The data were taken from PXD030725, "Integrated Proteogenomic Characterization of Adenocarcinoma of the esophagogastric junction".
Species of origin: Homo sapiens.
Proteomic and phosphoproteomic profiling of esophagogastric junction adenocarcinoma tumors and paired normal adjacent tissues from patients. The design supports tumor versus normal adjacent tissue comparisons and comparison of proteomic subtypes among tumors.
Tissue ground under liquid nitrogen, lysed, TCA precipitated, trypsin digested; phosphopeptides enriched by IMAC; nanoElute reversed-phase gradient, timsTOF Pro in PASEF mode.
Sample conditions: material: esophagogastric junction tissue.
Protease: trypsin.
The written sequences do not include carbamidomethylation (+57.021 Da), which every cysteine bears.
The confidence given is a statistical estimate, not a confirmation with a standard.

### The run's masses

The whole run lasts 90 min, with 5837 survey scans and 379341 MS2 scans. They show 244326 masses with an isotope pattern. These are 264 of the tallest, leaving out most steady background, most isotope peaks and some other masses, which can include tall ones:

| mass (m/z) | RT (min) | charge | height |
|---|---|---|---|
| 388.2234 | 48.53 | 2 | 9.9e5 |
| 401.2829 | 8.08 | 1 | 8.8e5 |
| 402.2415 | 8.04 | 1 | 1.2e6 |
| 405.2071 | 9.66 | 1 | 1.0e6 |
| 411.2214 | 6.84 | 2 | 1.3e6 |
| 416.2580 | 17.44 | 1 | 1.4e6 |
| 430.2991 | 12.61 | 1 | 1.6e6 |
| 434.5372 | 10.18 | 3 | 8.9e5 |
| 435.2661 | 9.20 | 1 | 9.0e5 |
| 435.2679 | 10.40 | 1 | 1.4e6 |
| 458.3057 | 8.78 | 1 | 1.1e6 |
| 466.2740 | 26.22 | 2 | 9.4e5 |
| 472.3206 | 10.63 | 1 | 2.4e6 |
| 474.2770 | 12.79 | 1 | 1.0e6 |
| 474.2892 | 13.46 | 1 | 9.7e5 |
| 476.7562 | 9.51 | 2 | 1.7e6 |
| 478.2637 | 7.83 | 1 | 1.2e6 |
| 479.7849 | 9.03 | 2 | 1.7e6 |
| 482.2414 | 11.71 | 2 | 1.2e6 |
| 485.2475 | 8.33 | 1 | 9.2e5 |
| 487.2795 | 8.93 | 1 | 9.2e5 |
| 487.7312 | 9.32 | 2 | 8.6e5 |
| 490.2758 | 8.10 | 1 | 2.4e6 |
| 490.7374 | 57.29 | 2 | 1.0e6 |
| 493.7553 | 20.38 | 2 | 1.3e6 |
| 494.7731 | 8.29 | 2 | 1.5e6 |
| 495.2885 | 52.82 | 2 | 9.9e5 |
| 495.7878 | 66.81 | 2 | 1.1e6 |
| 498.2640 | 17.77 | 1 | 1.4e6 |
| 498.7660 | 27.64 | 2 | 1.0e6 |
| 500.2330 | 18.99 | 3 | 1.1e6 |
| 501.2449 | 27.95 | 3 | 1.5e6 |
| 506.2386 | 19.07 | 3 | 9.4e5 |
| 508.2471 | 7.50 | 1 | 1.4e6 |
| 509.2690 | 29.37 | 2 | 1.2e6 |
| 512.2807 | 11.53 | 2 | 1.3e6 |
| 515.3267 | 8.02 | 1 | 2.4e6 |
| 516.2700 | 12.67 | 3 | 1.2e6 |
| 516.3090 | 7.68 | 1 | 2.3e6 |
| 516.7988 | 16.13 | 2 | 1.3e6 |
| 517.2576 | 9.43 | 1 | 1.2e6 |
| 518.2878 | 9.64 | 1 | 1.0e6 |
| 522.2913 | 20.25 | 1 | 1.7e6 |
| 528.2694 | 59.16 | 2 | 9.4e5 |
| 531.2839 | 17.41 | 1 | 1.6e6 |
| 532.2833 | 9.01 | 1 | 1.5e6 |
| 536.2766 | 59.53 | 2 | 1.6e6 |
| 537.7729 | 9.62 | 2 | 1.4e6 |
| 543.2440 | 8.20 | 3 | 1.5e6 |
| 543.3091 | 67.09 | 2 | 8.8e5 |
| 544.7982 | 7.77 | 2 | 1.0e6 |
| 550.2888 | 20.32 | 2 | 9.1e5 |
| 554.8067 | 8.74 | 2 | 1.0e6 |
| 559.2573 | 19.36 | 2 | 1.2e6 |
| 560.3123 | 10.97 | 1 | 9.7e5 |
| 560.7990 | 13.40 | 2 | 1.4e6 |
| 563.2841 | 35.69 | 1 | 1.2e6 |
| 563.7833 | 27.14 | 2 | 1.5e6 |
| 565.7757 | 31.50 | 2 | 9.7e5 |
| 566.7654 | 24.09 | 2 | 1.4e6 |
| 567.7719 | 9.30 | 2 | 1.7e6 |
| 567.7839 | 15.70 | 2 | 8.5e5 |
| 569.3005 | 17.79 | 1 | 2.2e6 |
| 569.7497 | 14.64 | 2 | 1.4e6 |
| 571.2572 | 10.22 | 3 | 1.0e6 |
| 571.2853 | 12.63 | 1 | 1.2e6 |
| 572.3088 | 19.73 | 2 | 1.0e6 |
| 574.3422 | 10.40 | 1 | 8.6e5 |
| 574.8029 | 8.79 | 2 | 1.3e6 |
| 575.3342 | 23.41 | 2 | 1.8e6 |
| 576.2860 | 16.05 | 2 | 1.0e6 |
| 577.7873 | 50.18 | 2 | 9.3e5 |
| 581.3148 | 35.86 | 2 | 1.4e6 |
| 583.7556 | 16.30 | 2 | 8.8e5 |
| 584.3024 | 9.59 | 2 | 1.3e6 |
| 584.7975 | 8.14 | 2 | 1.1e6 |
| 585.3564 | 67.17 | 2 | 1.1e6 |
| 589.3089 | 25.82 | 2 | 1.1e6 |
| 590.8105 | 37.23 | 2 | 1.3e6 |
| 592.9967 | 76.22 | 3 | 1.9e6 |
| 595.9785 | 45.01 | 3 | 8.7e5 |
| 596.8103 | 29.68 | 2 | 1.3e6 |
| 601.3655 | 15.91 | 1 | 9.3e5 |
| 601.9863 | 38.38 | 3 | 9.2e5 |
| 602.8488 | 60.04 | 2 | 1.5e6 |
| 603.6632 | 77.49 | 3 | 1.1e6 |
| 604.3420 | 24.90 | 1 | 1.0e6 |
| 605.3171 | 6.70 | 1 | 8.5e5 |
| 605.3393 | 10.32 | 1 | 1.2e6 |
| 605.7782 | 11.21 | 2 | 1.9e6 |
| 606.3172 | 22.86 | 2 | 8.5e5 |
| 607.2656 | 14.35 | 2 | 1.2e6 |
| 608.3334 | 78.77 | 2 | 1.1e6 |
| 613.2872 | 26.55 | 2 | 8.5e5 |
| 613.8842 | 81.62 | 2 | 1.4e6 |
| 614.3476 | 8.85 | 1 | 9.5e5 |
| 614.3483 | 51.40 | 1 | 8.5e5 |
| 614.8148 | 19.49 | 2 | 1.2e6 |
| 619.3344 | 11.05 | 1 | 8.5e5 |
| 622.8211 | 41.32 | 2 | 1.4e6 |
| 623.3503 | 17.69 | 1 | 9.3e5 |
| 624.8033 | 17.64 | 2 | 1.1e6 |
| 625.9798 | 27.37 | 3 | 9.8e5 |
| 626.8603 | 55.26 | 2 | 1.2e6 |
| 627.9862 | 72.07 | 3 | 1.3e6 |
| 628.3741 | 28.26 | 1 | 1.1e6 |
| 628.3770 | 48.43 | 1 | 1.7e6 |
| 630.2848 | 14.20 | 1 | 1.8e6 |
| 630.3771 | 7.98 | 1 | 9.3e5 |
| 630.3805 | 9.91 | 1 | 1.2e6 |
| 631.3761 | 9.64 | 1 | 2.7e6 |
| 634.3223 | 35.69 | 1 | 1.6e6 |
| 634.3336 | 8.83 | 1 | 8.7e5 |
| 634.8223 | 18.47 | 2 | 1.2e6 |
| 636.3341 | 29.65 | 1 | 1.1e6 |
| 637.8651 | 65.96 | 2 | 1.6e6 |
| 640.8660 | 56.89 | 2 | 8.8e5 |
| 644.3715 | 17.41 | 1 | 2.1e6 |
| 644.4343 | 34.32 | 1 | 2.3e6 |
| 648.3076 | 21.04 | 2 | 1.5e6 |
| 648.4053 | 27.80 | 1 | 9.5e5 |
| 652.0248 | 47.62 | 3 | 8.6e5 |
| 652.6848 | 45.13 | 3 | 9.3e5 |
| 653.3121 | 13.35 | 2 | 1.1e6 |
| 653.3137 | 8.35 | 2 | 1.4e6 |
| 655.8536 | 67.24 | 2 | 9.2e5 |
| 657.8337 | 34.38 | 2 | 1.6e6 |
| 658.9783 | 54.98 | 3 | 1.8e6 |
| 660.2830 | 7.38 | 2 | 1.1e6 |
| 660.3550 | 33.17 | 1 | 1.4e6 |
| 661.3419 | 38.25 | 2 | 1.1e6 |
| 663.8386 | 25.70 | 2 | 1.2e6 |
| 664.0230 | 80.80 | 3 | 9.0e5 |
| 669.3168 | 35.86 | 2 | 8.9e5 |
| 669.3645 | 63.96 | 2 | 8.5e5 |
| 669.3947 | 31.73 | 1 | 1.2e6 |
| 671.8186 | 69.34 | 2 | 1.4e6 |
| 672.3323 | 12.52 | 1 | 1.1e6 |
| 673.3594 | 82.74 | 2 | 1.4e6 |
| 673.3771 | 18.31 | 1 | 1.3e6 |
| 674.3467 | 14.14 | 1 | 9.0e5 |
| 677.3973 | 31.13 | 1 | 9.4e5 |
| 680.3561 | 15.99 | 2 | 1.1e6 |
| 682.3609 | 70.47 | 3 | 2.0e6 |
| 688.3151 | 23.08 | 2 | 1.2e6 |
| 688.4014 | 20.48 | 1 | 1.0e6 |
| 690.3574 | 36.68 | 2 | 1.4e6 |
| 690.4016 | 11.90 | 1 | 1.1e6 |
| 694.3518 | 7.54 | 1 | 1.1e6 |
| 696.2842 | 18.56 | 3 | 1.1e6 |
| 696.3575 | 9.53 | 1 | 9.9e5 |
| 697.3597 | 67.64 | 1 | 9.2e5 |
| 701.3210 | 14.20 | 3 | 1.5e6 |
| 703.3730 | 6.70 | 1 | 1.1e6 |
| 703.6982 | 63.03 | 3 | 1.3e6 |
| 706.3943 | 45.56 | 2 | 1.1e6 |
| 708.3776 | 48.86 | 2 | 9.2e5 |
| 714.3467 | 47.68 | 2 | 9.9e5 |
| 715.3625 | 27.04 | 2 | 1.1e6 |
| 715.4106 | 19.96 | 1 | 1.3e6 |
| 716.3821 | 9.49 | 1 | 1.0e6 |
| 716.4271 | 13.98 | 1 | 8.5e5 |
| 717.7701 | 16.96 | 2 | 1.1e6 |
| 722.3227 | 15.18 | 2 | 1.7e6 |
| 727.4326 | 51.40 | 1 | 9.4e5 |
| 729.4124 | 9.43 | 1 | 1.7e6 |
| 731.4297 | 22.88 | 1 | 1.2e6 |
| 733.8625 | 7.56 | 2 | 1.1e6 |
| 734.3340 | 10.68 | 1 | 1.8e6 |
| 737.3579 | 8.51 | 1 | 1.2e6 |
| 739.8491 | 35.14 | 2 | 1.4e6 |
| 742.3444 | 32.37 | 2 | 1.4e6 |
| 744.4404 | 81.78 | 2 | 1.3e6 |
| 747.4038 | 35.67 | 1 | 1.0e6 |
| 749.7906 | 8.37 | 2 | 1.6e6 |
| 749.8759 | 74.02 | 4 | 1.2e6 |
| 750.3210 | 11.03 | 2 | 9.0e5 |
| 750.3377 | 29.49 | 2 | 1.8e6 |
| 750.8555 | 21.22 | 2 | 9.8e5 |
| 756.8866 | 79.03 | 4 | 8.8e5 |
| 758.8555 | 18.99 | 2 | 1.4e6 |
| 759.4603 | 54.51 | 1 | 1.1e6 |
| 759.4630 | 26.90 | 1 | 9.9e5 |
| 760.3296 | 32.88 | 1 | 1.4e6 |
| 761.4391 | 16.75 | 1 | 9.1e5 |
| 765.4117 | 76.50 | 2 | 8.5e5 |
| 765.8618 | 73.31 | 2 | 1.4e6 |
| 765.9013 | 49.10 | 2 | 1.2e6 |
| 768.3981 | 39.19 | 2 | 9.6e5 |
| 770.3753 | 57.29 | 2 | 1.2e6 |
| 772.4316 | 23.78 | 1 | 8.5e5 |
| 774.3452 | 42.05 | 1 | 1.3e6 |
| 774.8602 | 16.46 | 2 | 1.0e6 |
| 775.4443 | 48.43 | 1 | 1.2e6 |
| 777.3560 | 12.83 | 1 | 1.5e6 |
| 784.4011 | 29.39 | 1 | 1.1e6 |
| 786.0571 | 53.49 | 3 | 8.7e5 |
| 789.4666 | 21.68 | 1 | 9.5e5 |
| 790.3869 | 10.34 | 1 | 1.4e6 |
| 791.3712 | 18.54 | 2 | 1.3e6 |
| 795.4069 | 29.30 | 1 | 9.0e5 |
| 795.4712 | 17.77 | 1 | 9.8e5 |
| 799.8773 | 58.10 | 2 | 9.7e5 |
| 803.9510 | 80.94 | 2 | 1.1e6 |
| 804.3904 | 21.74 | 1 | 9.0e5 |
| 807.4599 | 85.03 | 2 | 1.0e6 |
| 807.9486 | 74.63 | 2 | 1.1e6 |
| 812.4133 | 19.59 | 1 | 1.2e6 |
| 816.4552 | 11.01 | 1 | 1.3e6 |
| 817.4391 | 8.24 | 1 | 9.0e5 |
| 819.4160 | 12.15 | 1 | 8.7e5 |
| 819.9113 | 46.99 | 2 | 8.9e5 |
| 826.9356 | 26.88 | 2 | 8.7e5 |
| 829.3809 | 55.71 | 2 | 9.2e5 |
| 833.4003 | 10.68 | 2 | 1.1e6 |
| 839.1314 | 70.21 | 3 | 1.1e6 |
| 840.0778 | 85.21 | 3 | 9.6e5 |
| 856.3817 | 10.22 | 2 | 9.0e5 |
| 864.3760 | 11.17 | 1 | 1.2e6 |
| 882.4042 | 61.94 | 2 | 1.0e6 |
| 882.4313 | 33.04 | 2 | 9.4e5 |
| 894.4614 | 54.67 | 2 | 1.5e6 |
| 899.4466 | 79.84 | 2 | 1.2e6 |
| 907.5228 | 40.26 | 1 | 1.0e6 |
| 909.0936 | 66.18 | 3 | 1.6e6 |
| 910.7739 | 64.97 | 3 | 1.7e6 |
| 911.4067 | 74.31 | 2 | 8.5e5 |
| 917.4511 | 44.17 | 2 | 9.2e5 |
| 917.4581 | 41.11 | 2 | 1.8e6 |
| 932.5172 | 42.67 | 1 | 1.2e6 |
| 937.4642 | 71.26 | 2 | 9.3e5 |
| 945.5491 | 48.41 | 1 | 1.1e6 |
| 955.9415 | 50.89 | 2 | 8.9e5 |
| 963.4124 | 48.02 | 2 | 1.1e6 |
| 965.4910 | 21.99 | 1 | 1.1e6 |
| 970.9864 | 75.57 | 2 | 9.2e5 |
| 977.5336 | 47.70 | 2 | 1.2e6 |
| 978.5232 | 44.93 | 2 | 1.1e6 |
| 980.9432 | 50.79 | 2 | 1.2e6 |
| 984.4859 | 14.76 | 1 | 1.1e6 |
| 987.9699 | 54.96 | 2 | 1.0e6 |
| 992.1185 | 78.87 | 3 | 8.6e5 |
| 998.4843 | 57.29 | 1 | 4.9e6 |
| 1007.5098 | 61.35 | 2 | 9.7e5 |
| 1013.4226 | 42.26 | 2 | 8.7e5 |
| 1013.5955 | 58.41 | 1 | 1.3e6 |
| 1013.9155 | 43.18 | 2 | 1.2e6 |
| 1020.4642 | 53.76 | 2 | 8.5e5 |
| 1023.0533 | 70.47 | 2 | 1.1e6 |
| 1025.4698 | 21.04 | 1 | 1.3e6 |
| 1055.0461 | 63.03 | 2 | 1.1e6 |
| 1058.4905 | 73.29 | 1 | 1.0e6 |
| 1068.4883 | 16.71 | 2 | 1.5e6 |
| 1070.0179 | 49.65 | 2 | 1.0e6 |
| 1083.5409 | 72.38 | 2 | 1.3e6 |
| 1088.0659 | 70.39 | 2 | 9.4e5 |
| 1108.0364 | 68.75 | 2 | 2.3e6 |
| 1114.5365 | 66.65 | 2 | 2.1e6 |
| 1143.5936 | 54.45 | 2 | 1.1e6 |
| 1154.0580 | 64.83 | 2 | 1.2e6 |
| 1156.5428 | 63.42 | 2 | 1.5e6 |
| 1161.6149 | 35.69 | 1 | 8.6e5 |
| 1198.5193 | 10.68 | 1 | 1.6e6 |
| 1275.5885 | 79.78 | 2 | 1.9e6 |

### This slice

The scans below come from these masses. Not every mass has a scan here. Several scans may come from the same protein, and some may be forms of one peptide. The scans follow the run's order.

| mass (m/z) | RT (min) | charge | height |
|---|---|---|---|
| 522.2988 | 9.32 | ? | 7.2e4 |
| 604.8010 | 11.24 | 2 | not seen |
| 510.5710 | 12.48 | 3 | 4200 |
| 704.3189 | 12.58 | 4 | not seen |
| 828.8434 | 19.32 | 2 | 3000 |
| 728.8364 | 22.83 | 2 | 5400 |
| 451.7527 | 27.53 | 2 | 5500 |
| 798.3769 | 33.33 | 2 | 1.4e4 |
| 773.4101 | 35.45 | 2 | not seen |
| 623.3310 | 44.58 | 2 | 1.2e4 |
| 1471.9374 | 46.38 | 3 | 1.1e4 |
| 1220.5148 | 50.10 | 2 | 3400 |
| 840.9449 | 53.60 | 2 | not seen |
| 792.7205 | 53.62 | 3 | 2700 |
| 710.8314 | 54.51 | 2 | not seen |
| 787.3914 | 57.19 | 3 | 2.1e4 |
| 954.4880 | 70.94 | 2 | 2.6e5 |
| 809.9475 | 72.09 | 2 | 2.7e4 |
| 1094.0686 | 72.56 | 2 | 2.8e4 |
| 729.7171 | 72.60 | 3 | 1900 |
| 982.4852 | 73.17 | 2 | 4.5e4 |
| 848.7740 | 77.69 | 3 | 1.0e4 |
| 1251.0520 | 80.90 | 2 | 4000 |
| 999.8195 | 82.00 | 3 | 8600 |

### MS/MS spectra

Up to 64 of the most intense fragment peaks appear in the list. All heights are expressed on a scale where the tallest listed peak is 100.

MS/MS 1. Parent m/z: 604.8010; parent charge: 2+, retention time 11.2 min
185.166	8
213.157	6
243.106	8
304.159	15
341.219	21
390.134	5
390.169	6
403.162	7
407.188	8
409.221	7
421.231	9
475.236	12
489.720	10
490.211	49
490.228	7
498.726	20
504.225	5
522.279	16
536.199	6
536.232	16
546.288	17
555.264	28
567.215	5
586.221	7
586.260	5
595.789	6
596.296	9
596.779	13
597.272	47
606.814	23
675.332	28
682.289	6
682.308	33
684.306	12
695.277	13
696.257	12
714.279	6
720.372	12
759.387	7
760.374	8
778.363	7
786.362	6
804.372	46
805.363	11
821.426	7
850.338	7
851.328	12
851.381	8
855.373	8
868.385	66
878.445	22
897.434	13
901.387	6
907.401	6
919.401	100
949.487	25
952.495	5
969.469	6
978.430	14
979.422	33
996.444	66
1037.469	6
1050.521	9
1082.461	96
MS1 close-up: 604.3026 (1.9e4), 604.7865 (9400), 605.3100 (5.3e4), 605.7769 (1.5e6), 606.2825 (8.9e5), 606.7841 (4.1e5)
First choice: VIQWCTHHK
Estimated probability: 99%
Other possibilities: nothing close
Protein: S-phase kinase-associated protein 1 (SKP1, P63208)
Fragment annotation: 185.166 [a2], 213.157 [b2], 341.219 [b3], 421.231 [y3], 489.720 [y7-H2O²⁺], 490.211 [y7-NH3²⁺], 498.726 [y7²⁺], 522.279 [y4], 536.199 [internal CTHH], 555.264 [y8²⁺], 595.789 [p-H2O²⁺], 596.296 [p-NH3²⁺], 682.308 [y5], 868.385 [y6], 978.430 [y7-H2O], 979.422 [y7-NH3], 996.444 [y7]
Further peaks fit a co-eluting peptide: KYDEELEER (2+, m/z 605.78): 304.159 [y2], 536.232 [b4], 546.288 [y4], 675.332 [y5], 778.363 [b6], 804.372 [y6], 907.401 [b7], 919.401 [y7], 1082.461 [y8]

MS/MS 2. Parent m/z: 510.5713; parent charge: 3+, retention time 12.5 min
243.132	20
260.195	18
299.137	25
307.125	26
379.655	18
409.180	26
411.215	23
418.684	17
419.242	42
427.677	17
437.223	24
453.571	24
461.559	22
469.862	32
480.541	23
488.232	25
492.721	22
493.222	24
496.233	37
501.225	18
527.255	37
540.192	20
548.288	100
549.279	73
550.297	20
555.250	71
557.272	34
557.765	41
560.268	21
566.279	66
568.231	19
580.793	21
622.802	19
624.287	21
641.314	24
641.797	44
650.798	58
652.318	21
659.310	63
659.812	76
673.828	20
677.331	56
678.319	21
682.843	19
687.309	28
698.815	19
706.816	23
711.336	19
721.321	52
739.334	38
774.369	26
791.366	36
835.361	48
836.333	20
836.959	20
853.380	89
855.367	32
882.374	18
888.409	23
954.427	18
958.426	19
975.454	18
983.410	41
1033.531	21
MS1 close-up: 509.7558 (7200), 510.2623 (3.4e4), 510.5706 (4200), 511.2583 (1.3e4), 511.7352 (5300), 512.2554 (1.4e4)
First choice: (pyro)-ETGERPSNEEIMR
Estimated probability: 60%
Other possibilities: nothing close
Protein: Mitochondrial proton/calcium exchanger protein (LETM1, O95202), if the peptide is right
Fragment annotation: 243.132 [internal EI], 418.684 [b8-NH3²⁺], 419.242 [y3], 488.232 [y8²⁺], 527.255 [a5], 548.288 [y4], 555.250 [b5], 557.272 [y9-H2O²⁺], 557.765 [y9-NH3²⁺], 566.279 [y9²⁺], 650.798 [y11-NH3²⁺], 659.310 [y11²⁺], 659.812 [y11²⁺+i], 677.331 [y5], 711.336 [a7], 721.321 [b7-H2O], 739.334 [b7], 791.366 [y6], 835.361 [b8-H2O], 853.380 [b8], 958.426 [y8-NH3], 975.454 [y8]

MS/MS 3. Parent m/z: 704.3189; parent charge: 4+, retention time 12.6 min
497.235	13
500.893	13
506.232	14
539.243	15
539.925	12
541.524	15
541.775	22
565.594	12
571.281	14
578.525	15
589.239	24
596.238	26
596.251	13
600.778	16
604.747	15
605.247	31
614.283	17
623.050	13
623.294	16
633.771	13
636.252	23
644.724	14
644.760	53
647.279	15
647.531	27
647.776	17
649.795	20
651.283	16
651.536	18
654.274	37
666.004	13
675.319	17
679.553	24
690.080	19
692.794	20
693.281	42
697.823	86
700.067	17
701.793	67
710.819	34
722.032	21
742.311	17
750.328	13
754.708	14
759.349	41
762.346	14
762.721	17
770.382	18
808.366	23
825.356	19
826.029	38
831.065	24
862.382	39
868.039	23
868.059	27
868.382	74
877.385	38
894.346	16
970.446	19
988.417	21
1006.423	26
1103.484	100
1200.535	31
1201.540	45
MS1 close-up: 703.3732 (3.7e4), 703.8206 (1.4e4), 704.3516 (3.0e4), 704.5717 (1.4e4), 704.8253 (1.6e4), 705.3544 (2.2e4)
First choice: VIQWCTHHKDDPPPPEDDENKEK
Estimated probability: 90%
Other possibilities: nothing close
Protein: S-phase kinase-associated protein 1 (SKP1, P63208)
Fragment annotation: 600.778 [y10²⁺], 651.283 [y21⁴⁺], 651.536 [y21⁴⁺+i], 679.553 [y22⁴⁺], 697.823 [y12²⁺], 700.067 [p-NH3⁴⁺], 710.819 [b11²⁺], 759.349 [b12²⁺], 825.356 [y20³⁺], 868.039 [y21³⁺], 868.382 [y15-NH3²⁺], 877.385 [y7], 988.417 [y8-H2O], 1006.423 [y8], 1103.484 [y9], 1200.535 [y10], 1201.540 [y10+i]

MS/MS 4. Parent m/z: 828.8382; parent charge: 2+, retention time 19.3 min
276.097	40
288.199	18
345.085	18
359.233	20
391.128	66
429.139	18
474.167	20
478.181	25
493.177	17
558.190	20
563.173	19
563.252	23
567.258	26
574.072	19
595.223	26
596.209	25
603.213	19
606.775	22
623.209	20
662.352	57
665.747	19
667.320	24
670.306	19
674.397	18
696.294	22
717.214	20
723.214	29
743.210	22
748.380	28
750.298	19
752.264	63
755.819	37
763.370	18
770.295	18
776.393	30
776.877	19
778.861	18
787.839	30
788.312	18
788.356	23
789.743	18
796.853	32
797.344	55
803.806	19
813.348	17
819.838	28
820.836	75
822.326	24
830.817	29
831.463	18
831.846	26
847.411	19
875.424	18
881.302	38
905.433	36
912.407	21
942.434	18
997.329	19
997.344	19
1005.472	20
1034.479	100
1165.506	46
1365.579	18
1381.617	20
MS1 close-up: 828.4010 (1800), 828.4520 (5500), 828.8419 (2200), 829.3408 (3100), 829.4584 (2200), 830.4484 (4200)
First choice: M(ox)QDTMEENSESALR
Estimated probability: 99%
Other possibilities: nothing close
Protein: Tyrosine-protein phosphatase non-receptor type 2 (PTPN2, P17706)
Fragment annotation: 276.097 [b2], 288.199 [y2], 359.233 [y3], 391.128 [b3], 474.167 [b4-H2O], 595.223 [a5], 623.209 [b5], 662.352 [y6], 752.264 [b6], 776.393 [y7], 796.853 [p-CH4SO²⁺], 819.838 [p-H2O²⁺], 881.302 [b7], 905.433 [y8], 1034.479 [y9], 1165.506 [y10], 1381.617 [y12]

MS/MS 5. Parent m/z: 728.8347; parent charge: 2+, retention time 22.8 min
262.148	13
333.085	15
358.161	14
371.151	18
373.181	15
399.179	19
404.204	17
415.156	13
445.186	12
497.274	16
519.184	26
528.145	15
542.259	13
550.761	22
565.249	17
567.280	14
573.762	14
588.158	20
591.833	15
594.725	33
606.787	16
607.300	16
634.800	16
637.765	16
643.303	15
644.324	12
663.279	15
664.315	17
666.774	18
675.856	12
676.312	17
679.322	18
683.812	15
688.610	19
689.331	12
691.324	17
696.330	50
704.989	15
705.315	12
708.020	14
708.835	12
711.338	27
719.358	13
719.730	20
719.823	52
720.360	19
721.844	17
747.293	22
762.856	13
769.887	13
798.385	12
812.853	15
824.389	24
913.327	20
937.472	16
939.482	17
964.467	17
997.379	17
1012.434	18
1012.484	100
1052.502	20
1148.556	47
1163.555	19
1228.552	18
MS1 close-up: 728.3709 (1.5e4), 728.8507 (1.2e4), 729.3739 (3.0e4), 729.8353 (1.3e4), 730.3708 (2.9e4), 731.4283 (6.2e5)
First choice: EDLSPAFDHSPNK
Estimated probability: 90%
Other possibilities: nothing close
Protein: Tyrosine-protein phosphatase non-receptor type 2 (PTPN2, P17706)
Fragment annotation: 358.161 [b3], 445.186 [b4], 664.315 [y12²⁺], 679.322 [y6-H2O], 719.823 [p-H2O²⁺], 1012.434 [b9], 1012.484 [y9]

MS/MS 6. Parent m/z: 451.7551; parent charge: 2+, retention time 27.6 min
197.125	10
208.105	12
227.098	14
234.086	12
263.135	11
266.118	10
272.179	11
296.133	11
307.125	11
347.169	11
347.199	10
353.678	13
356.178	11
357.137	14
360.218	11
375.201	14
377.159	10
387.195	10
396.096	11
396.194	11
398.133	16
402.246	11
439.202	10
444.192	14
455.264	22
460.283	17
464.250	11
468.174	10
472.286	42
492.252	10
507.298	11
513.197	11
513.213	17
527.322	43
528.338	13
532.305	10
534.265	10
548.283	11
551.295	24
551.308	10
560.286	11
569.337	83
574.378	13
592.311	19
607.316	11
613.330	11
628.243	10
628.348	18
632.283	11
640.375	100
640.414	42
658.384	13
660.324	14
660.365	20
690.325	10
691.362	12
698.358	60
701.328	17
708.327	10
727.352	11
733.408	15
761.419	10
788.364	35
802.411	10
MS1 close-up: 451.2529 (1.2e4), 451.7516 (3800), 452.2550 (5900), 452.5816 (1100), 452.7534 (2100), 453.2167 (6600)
First choice: YVAPPSLR
Estimated probability: 90%
Other possibilities: nothing close
Protein: Multifunctional protein CAD (CAD, P27708)
Fragment annotation: 263.135 [b2], 455.264 [y4-NH3], 472.286 [y4], 569.337 [y5], 640.375 [y6]

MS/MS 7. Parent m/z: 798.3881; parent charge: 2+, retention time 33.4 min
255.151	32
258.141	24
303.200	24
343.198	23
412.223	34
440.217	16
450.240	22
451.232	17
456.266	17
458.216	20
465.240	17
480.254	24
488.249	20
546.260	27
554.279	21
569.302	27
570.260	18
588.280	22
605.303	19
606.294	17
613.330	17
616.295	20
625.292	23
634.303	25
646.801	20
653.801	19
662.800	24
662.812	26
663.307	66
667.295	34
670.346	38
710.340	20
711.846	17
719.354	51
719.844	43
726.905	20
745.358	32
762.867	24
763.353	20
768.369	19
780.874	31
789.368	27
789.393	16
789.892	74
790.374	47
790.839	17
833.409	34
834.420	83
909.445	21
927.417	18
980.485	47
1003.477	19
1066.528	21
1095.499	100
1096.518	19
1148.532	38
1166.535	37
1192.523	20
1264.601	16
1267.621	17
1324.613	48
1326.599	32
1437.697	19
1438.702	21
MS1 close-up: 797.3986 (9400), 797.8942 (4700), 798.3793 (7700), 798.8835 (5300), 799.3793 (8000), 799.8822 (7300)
First choice: ASLGTADFYTEHGVK
Estimated probability: 99%
Other possibilities: nothing close
Protein: Multifunctional protein CAD (CAD, P27708)
Fragment annotation: 303.200 [y3], 343.198 [internal LGTA], 412.223 [b5-H2O], 569.302 [y5], 616.295 [b7], 625.292 [y11-H2O²⁺], 634.303 [y11²⁺], 653.801 [y12-H2O²⁺], 662.812 [y12²⁺], 670.346 [y6], 710.340 [y13-H2O²⁺], 719.354 [y13²⁺], 745.358 [b8-H2O], 762.867 [y14²⁺], 763.353 [b8], 789.393 [p-H2O²⁺], 833.409 [y7], 980.485 [y8], 1095.499 [y9], 1148.532 [y10-H2O], 1166.535 [y10], 1324.613 [y12], 1437.697 [y13], 1438.702 [y13+i]

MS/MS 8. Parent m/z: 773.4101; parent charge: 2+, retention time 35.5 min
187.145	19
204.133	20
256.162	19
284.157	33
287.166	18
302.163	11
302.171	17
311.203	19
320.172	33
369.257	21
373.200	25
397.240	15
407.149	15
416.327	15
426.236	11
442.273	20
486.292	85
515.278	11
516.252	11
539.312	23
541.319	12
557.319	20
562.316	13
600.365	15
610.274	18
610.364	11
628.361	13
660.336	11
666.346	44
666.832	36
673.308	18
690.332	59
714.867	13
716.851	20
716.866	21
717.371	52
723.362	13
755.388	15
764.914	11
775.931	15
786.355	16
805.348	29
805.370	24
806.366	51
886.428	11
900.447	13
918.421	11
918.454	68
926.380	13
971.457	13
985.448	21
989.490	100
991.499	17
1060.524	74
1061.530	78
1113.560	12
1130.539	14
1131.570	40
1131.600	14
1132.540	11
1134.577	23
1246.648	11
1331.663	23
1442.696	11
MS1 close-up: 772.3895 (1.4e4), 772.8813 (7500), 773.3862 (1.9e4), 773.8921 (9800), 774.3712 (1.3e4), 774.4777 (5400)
First choice: LTSLAAALDENKDGK
Estimated probability: 99%
Other possibilities: nothing close
Protein: Mitochondrial proton/calcium exchanger protein (LETM1, O95202)
Fragment annotation: 187.145 [a2], 204.133 [y2], 284.157 [b3-H2O], 302.171 [b3], 397.240 [b4-H2O], 486.292 [b5], 539.312 [b6-H2O], 557.319 [b6], 610.364 [b7-H2O], 628.361 [b7], 666.346 [y13²⁺], 673.308 [y6-NH3], 690.332 [y6], 716.866 [y14²⁺], 805.370 [y7], 900.447 [y8-H2O], 918.454 [y8], 989.490 [y9], 1060.524 [y10], 1061.530 [y10+i], 1113.560 [y11-H2O], 1131.570 [y11], 1331.663 [y13]

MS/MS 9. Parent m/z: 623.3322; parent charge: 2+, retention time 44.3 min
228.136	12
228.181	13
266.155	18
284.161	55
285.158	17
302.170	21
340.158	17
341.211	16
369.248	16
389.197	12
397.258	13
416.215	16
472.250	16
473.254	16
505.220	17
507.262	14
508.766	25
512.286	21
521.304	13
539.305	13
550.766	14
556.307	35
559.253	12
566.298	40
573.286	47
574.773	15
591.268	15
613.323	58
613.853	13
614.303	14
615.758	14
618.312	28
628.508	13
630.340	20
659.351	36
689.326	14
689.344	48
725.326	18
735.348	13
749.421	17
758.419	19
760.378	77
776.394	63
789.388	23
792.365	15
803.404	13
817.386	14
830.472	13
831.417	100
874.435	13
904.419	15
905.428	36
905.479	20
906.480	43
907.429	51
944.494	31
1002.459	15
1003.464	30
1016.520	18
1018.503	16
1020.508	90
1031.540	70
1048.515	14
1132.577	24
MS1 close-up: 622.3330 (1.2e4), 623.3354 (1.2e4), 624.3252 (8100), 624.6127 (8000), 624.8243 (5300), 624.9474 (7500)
Relative to scan 8, this peptide measures about 300.16 Da lighter. Shared peaks include scan 8's b3. Shifted by that mass: that scan's y7 to 505.220 (y4 here), y8 to 618.312 (y5 here), y9 to 689.344 (y6 here), y10 to 760.378 (y7 here), y11 to 831.417 (y8 here).
First choice: LTSLAAALDENK
Estimated probability: 99%
Other possibilities: nothing close
Protein: Mitochondrial proton/calcium exchanger protein (LETM1, O95202)
Fragment annotation: 284.161 [b3-H2O], 302.170 [b3], 416.215 [y8²⁺], 505.220 [y4], 507.262 [y10-H2O²⁺], 618.312 [y5], 689.344 [y6], 760.378 [y7], 831.417 [y8], 944.494 [y9], 1031.540 [y10], 1132.577 [y11]
Further peaks fit a co-eluting peptide: NILMYGPPGTGK (2+, m/z 624.32): 556.307 [y6], 776.394 [y8], 789.388 [b7], 907.429 [y9], 1020.508 [y10]

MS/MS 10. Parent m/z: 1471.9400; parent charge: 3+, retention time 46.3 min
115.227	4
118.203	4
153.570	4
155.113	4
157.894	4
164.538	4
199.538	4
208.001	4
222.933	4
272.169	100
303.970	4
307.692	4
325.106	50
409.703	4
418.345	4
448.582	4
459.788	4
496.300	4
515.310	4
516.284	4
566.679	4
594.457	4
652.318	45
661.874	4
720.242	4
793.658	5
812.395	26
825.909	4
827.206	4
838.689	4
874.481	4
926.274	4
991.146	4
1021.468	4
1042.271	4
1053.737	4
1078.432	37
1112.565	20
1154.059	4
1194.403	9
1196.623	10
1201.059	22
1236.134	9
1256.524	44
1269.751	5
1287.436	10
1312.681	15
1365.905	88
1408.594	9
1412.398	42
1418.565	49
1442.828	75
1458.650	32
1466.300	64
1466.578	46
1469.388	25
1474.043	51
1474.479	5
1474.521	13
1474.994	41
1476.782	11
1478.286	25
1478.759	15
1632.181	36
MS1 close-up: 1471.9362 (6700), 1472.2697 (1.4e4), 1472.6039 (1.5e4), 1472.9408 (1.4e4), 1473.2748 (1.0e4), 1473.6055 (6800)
First choice: none found

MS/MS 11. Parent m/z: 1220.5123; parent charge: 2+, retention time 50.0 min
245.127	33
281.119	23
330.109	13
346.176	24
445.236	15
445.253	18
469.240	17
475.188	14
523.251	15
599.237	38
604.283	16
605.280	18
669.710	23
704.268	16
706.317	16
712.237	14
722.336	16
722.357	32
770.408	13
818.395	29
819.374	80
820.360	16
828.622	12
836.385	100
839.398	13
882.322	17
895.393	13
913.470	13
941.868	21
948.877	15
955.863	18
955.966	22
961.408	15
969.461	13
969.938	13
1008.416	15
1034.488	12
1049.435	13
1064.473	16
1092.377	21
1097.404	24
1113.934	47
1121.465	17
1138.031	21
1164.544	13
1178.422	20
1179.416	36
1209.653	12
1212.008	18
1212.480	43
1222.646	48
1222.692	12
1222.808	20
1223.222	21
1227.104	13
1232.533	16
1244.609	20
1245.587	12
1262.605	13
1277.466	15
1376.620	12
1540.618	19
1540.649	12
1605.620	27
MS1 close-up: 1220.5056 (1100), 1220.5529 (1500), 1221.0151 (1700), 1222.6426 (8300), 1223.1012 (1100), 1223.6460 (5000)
First choice: TIMVNYNPETVSTDYDM(ox)CDR
Estimated probability: 90%
Other possibilities: nothing close
Protein: Multifunctional protein CAD (CAD, P27708)
Fragment annotation: 346.176 [b3], 445.253 [b4], 712.237 [y5], 722.357 [b6], 818.395 [b7-H2O], 819.374 [b7-NH3], 836.385 [b7], 1178.422 [y9], 1212.008 [p-NH3²⁺], 1244.609 [b11-H2O], 1245.587 [b11-NH3], 1262.605 [b11], 1277.466 [y10], 1540.618 [y13-CH4SO]

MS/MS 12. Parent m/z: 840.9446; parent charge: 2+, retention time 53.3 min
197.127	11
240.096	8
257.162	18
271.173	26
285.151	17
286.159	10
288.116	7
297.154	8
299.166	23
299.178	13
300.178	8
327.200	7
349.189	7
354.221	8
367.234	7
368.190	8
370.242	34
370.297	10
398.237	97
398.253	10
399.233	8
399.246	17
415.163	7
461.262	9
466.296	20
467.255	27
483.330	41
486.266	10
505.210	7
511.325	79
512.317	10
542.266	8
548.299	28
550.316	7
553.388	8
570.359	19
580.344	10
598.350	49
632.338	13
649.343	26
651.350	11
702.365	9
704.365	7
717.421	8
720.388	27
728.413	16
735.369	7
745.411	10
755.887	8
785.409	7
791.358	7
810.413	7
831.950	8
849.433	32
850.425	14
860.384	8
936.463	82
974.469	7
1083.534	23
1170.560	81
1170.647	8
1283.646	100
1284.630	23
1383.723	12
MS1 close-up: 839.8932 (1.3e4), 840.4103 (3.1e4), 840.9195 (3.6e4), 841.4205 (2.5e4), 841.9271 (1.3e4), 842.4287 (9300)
First choice: LGGAVLSFSEATSSVQK
Estimated probability: 99%
Other possibilities: nothing close
Protein: Multifunctional protein CAD (CAD, P27708)
Fragment annotation: 271.173 [a4], 288.116 [internal SEA], 299.166 [b4], 370.242 [a5], 398.237 [b5], 461.262 [y4], 483.330 [a6], 511.325 [b6], 542.266 [y10²⁺], 548.299 [y5], 570.359 [a7], 580.344 [b7-H2O], 598.350 [b7], 649.343 [y6], 702.365 [y7-H2O], 717.421 [a8], 720.388 [y7], 745.411 [b8], 755.887 [y15²⁺], 831.950 [p-H2O²⁺], 849.433 [y8], 936.463 [y9], 1083.534 [y10], 1170.560 [y11], 1283.646 [y12]

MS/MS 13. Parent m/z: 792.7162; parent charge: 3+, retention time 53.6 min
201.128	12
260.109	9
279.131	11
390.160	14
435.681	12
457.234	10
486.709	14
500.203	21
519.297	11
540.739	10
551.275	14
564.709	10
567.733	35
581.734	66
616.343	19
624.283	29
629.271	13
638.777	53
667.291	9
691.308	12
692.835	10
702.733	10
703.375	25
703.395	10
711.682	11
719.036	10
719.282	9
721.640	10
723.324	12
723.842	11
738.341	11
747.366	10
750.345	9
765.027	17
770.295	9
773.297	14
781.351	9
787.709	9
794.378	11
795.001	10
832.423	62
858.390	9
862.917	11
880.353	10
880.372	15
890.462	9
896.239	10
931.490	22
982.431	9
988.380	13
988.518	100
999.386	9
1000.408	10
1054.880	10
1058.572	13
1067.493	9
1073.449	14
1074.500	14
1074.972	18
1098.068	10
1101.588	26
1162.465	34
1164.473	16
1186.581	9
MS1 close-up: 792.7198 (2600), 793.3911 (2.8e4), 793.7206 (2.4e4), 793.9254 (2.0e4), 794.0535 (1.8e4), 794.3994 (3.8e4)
First choice: M(ox)LEPHSCQYILGVESPVICK
Estimated probability: 95%
Other possibilities: nothing close
Protein: Endoplasmic reticulum lectin 1 (ERLEC1, Q96DZ1)
Fragment annotation: 500.203 [b8²⁺], 519.297 [y4], 581.734 [b9²⁺], 616.343 [y5], 624.283 [b5], 629.271 [b10-H2O²⁺], 703.375 [y6], 723.324 [b12²⁺], 773.297 [internal PHSCQY], 832.423 [y7], 931.490 [y8], 988.518 [y9], 999.386 [b8], 1101.588 [y10], 1162.465 [b9]

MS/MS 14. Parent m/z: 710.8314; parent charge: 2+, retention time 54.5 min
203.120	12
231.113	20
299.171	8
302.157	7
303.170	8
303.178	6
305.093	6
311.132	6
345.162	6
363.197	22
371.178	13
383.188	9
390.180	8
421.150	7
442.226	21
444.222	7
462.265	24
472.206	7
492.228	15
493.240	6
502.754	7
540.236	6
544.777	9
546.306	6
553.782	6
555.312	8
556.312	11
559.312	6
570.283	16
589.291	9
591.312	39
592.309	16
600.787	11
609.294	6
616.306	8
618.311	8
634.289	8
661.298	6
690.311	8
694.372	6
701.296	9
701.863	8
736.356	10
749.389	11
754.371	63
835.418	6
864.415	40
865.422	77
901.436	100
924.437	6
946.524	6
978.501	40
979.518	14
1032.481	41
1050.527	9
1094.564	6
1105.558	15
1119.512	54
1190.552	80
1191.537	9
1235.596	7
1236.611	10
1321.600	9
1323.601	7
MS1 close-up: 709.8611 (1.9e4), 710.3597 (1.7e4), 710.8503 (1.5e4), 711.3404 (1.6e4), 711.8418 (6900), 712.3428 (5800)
First choice: VMASMFYEVSTR
Estimated probability: 99%
Other possibilities: nothing close
Protein: Multifunctional protein CAD (CAD, P27708)
Fragment annotation: 203.120 [a2], 231.113 [b2], 302.157 [b3], 363.197 [y3], 371.178 [b4-H2O], 442.226 [y7-H2O²⁺], 462.265 [y4], 591.312 [y5], 661.298 [y11²⁺], 736.356 [y6-H2O], 754.371 [y6], 901.436 [y7], 1032.481 [y8], 1119.512 [y9], 1190.552 [y10], 1321.600 [y11]

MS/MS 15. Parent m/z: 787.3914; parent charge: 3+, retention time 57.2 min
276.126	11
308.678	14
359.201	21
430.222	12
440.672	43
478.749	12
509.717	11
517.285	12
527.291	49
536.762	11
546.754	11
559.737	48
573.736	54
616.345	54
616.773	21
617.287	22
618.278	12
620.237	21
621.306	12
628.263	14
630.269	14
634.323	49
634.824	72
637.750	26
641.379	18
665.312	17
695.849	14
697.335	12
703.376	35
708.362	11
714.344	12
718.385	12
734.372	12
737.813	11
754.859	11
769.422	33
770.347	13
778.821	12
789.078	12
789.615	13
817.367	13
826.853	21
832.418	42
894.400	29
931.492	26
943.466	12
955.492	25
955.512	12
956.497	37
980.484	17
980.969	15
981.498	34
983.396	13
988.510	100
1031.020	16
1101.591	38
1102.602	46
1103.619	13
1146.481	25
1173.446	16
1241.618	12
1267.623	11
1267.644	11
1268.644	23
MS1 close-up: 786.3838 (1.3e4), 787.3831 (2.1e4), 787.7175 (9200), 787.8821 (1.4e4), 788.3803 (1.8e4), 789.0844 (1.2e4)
Compared with scan 13, the neutral mass is about 15.97 Da lighter. Shared peaks include scan 13's y5, y6, y7, y8, y9 and y10. Moved by the same mass, divided by the ion's charge: that scan's b8 to 983.396, b9²⁺ to 573.736.
First choice: MLEPHSCQYILGVESPVICK
Estimated probability: 90%
Other possibilities: nothing close
Protein: Endoplasmic reticulum lectin 1 (ERLEC1, Q96DZ1)
Fragment annotation: 308.678 [y5²⁺], 573.736 [b9²⁺], 616.345 [y5], 630.269 [b10²⁺], 703.376 [y6], 832.418 [y7], 931.492 [y8], 983.396 [b8], 988.510 [y9], 1101.591 [y10], 1102.602 [y10+i]

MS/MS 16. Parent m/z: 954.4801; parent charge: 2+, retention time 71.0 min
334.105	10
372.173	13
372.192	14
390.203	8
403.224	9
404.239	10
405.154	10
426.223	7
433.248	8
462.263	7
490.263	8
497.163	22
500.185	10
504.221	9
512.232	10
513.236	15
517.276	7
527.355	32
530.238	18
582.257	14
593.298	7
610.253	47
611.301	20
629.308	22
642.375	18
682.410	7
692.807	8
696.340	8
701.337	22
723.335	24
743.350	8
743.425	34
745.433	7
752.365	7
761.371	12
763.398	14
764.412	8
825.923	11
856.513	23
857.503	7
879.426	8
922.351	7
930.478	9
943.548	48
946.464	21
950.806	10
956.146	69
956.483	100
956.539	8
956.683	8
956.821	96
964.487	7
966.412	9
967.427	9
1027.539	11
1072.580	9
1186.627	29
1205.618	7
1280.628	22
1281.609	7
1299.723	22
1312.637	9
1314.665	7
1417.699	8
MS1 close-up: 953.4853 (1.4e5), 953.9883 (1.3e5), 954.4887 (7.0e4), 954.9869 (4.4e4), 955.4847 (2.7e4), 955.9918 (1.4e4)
First choice: EELGTVNGMTITMVGDLK
Estimated probability: 90%
Other possibilities: nothing close
Protein: Multifunctional protein CAD (CAD, P27708)
Fragment annotation: 372.173 [b3], 512.232 [b5-H2O], 530.238 [b5], 611.301 [b6-H2O], 629.308 [b6], 743.350 [b7], 763.398 [y7]

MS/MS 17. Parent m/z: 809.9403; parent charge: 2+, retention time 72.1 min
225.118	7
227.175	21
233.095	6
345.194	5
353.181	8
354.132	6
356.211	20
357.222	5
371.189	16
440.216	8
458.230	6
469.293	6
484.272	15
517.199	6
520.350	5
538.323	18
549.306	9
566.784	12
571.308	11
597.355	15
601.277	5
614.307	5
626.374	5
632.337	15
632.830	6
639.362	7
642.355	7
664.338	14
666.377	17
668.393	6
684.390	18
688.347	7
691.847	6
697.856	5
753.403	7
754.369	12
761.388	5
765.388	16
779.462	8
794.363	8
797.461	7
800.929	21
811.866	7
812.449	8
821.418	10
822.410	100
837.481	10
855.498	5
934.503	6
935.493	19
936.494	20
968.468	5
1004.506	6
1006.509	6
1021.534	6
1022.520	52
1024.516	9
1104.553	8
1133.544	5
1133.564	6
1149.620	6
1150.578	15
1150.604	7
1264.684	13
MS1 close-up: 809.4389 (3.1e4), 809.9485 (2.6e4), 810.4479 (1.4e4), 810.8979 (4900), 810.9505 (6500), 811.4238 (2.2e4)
First choice: LLELQSIGTN(deam)NFLR
Estimated probability: 85%
Other possibilities: LLELQSIGTNN(deam)FLR (confidence 10%)
The doubt is over which residue is modified.
Protein: Mitochondrial proton/calcium exchanger protein (LETM1, O95202)
Fragment annotation, taking the likeliest candidate: 227.175 [b2], 353.181 [internal ELQ-H2O], 371.189 [internal ELQ], 469.293 [b4], 484.272 [internal LELQ], 549.306 [y4], 566.784 [y10-H2O²⁺], 597.355 [b5], 632.337 [y11²⁺], 664.338 [y5], 666.377 [b6-H2O], 684.390 [b6], 688.347 [y12-NH3²⁺], 753.403 [y13²⁺], 765.388 [y6], 779.462 [b7-H2O], 797.461 [b7], 800.929 [p-H2O²⁺], 822.410 [y7], 837.481 [b8-NH3], 935.493 [y8], 936.494 [y8+i], 1004.506 [y9-H2O], 1022.520 [y9], 1133.564 [y10-NH3], 1150.578 [y10]

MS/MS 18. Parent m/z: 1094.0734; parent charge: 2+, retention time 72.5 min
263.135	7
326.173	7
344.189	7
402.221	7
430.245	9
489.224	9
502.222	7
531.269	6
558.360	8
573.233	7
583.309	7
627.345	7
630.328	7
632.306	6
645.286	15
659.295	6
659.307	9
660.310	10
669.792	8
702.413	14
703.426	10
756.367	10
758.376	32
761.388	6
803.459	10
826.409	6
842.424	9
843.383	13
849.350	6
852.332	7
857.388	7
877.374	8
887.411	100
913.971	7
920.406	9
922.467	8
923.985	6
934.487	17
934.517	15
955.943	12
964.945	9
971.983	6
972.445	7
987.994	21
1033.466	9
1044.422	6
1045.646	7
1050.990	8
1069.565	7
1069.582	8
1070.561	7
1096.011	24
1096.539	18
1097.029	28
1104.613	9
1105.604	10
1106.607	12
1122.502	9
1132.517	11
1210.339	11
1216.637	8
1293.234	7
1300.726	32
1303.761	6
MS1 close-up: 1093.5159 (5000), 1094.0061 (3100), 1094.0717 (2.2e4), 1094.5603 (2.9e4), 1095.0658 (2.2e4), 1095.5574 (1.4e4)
First choice: VIMGEEVEPVGLMTGSGVVGVK
Estimated probability: 90%
Other possibilities: nothing close
Protein: Multifunctional protein CAD (CAD, P27708)
Fragment annotation: 558.360 [y6], 659.307 [b6], 702.413 [y8], 758.376 [b7], 803.459 [y9], 887.411 [b8], 913.971 [y19-NH3²⁺], 922.467 [y19²⁺], 934.517 [y10], 987.994 [y20²⁺], 1104.613 [y12], 1300.726 [y14]

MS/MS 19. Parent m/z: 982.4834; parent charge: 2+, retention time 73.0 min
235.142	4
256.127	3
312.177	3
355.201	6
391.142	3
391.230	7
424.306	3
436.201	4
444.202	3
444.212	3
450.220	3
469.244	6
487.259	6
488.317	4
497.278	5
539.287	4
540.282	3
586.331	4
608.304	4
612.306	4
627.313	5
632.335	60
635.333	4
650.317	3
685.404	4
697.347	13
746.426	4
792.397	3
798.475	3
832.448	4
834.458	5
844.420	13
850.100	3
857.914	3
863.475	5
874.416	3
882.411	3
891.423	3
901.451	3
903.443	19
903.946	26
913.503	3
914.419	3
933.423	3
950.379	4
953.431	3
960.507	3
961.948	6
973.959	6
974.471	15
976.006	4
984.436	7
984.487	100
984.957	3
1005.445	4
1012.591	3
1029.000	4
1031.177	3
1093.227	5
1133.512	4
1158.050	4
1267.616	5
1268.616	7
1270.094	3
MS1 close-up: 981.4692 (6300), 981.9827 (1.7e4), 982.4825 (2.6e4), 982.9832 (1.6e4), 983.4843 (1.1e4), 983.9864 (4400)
First choice: ASPVNDIFCQSLPGSPFK
Estimated probability: 99%
Other possibilities: nothing close
Protein: Endoplasmic reticulum lectin 1 (ERLEC1, Q96DZ1)
Fragment annotation: 256.127 [b3], 355.201 [b4], 391.230 [y3], 469.244 [b5], 632.335 [y6], 697.347 [b7], 832.448 [y8], 844.420 [b8], 903.443 [y16²⁺], 903.946 [y16²⁺+i], 960.507 [y9], 973.959 [p-NH3²⁺], 1267.616 [y11], 1268.616 [y11+i]

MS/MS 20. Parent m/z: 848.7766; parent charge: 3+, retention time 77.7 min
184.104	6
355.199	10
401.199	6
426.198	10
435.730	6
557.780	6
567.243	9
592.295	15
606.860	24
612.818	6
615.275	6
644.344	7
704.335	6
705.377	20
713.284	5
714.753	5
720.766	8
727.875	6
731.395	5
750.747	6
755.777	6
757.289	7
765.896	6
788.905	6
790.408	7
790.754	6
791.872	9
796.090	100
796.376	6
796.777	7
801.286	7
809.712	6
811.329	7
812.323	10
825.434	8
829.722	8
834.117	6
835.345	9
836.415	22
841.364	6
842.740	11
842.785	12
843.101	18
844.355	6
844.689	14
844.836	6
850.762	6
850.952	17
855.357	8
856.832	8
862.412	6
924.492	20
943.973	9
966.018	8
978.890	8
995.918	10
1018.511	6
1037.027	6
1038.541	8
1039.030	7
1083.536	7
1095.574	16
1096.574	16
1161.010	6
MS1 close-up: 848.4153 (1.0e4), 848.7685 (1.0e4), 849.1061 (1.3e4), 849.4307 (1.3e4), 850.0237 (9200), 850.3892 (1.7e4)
First choice: ASPVNDIFCQSLPGSPFKPLTLR
Estimated probability: 60%
Other possibilities: nothing close
Protein: Endoplasmic reticulum lectin 1 (ERLEC1, Q96DZ1), if the peptide is right
Fragment annotation: 355.199 [b4], 426.198 [internal PVND], 567.243 [b6-NH3], 606.860 [y11²⁺], 796.090 [y21³⁺], 842.785 [p-H2O³⁺], 843.101 [p-NH3³⁺], 850.952 [y15²⁺], 924.492 [y16²⁺], 1038.541 [y18²⁺], 1095.574 [y19²⁺]

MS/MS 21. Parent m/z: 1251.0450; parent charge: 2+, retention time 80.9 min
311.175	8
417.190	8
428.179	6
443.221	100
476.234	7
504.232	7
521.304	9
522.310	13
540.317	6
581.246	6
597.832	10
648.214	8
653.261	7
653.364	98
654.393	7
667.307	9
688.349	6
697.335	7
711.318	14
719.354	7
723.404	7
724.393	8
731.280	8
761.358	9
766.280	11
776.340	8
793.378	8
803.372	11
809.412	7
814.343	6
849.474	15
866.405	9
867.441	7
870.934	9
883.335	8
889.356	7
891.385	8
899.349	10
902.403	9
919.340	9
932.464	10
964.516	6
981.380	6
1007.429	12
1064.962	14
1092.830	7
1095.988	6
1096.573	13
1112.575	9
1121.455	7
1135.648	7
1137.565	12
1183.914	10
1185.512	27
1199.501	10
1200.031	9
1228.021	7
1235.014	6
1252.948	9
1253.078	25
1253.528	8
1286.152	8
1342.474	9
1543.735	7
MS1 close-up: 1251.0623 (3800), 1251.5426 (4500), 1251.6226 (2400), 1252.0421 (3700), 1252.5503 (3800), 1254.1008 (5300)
First choice: TMLEDLGMDDEGDDDPVPLPNVN
Estimated probability: 85%
Other possibilities: nothing close
Protein: S-phase kinase-associated protein 1 (SKP1, P63208)
Fragment annotation: 443.221 [y4], 521.304 [internal PLPNV], 653.364 [y6], 849.474 [y8], 891.385 [b8], 964.516 [y9], 1121.455 [b10]

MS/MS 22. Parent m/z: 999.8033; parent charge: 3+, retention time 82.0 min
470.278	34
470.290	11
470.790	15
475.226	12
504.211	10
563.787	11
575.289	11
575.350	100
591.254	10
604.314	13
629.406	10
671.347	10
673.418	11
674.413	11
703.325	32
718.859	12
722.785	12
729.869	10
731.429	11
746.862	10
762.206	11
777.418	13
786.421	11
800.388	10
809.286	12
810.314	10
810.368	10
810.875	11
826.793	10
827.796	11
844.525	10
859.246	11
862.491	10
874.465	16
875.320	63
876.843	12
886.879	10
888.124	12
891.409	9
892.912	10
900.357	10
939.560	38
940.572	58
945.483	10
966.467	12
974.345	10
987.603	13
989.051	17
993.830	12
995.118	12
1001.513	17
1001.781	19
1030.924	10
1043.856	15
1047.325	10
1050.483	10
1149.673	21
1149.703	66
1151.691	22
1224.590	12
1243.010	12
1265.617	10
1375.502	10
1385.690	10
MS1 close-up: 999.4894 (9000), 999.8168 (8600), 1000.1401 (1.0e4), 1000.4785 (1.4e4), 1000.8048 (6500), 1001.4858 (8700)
First choice: TMLEDLGMDDEGDDDPVPLPNVNAAILK
Estimated probability: 90%
Other possibilities: nothing close
Protein: S-phase kinase-associated protein 1 (SKP1, P63208)
Fragment annotation: 470.290 [y9²⁺], 475.226 [b4], 575.350 [y11²⁺], 629.406 [y6], 673.418 [y13²⁺], 703.325 [b6], 874.465 [y17²⁺], 891.409 [b8], 939.560 [y9], 1149.703 [y11]

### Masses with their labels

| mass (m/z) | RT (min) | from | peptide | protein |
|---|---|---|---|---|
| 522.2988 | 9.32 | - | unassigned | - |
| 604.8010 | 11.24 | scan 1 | VIQWCTHHK | SKP1 |
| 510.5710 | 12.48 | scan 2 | (pyro)-ETGERPSNEEIMR (uncertain) | LETM1, if the peptide is right |
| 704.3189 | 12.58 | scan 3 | VIQWCTHHKDDPPPPEDDENKEK | SKP1 |
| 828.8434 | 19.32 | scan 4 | M(ox)QDTMEENSESALR | PTPN2 |
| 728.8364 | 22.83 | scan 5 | EDLSPAFDHSPNK | PTPN2 |
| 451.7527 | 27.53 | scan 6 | YVAPPSLR | CAD |
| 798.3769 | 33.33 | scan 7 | ASLGTADFYTEHGVK | CAD |
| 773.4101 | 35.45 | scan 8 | LTSLAAALDENKDGK | LETM1 |
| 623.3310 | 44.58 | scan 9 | LTSLAAALDENK | LETM1 |
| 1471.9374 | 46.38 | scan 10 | unassigned | - |
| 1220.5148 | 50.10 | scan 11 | TIMVNYNPETVSTDYDM(ox)CDR | CAD |
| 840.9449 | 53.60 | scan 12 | LGGAVLSFSEATSSVQK | CAD |
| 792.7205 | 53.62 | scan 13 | M(ox)LEPHSCQYILGVESPVICK | ERLEC1 |
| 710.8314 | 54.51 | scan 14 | VMASMFYEVSTR | CAD |
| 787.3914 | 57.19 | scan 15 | MLEPHSCQYILGVESPVICK | ERLEC1 |
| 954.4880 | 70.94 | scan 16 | EELGTVNGMTITMVGDLK | CAD |
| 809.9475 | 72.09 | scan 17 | LLELQSIGTN(deam)NFLR (site uncertain) | LETM1 |
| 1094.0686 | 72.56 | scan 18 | VIMGEEVEPVGLMTGSGVVGVK | CAD |
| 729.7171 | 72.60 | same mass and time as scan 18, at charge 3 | VIMGEEVEPVGLMTGSGVVGVK | CAD |
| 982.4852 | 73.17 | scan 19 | ASPVNDIFCQSLPGSPFK | ERLEC1 |
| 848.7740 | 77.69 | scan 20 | ASPVNDIFCQSLPGSPFKPLTLR (uncertain) | ERLEC1, if the peptide is right |
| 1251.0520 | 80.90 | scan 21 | TMLEDLGMDDEGDDDPVPLPNVN | SKP1 |
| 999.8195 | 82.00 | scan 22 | TMLEDLGMDDEGDDDPVPLPNVNAAILK | SKP1 |

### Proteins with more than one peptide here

- Scans 1, 3, 21 and 22: 4 peptides of S-phase kinase-associated protein 1 (SKP1, P63208). These scans cover residues 29-56 and 58-80 of its 163 residues.
- Scans 4 and 5: 2 peptides of Tyrosine-protein phosphatase non-receptor type 2 (PTPN2, P17706). These scans cover residues 295-307 and 337-350 of its 415 residues.
- Scans 6, 7, 11, 12, 14, 16 and 18: 7 peptides of Multifunctional protein CAD (CAD, P27708). These scans cover residues 969-988, 1241-1262, 1344-1358, 1964-1975, 1987-2003, 2065-2082 and 2103-2110 of its 2225 residues.
- Scans 8, 9 and 17: 3 peptides of Mitochondrial proton/calcium exchanger protein (LETM1, O95202). These scans cover residues 332-345 and 668-682 of its 739 residues. Scan 2 may belong here too.
- Scans 13, 15 and 19: 2 peptides of Endoplasmic reticulum lectin 1 (ERLEC1, Q96DZ1). These scans cover residues 253-270 and 449-468 of its 483 residues. Scan 20 may belong here too.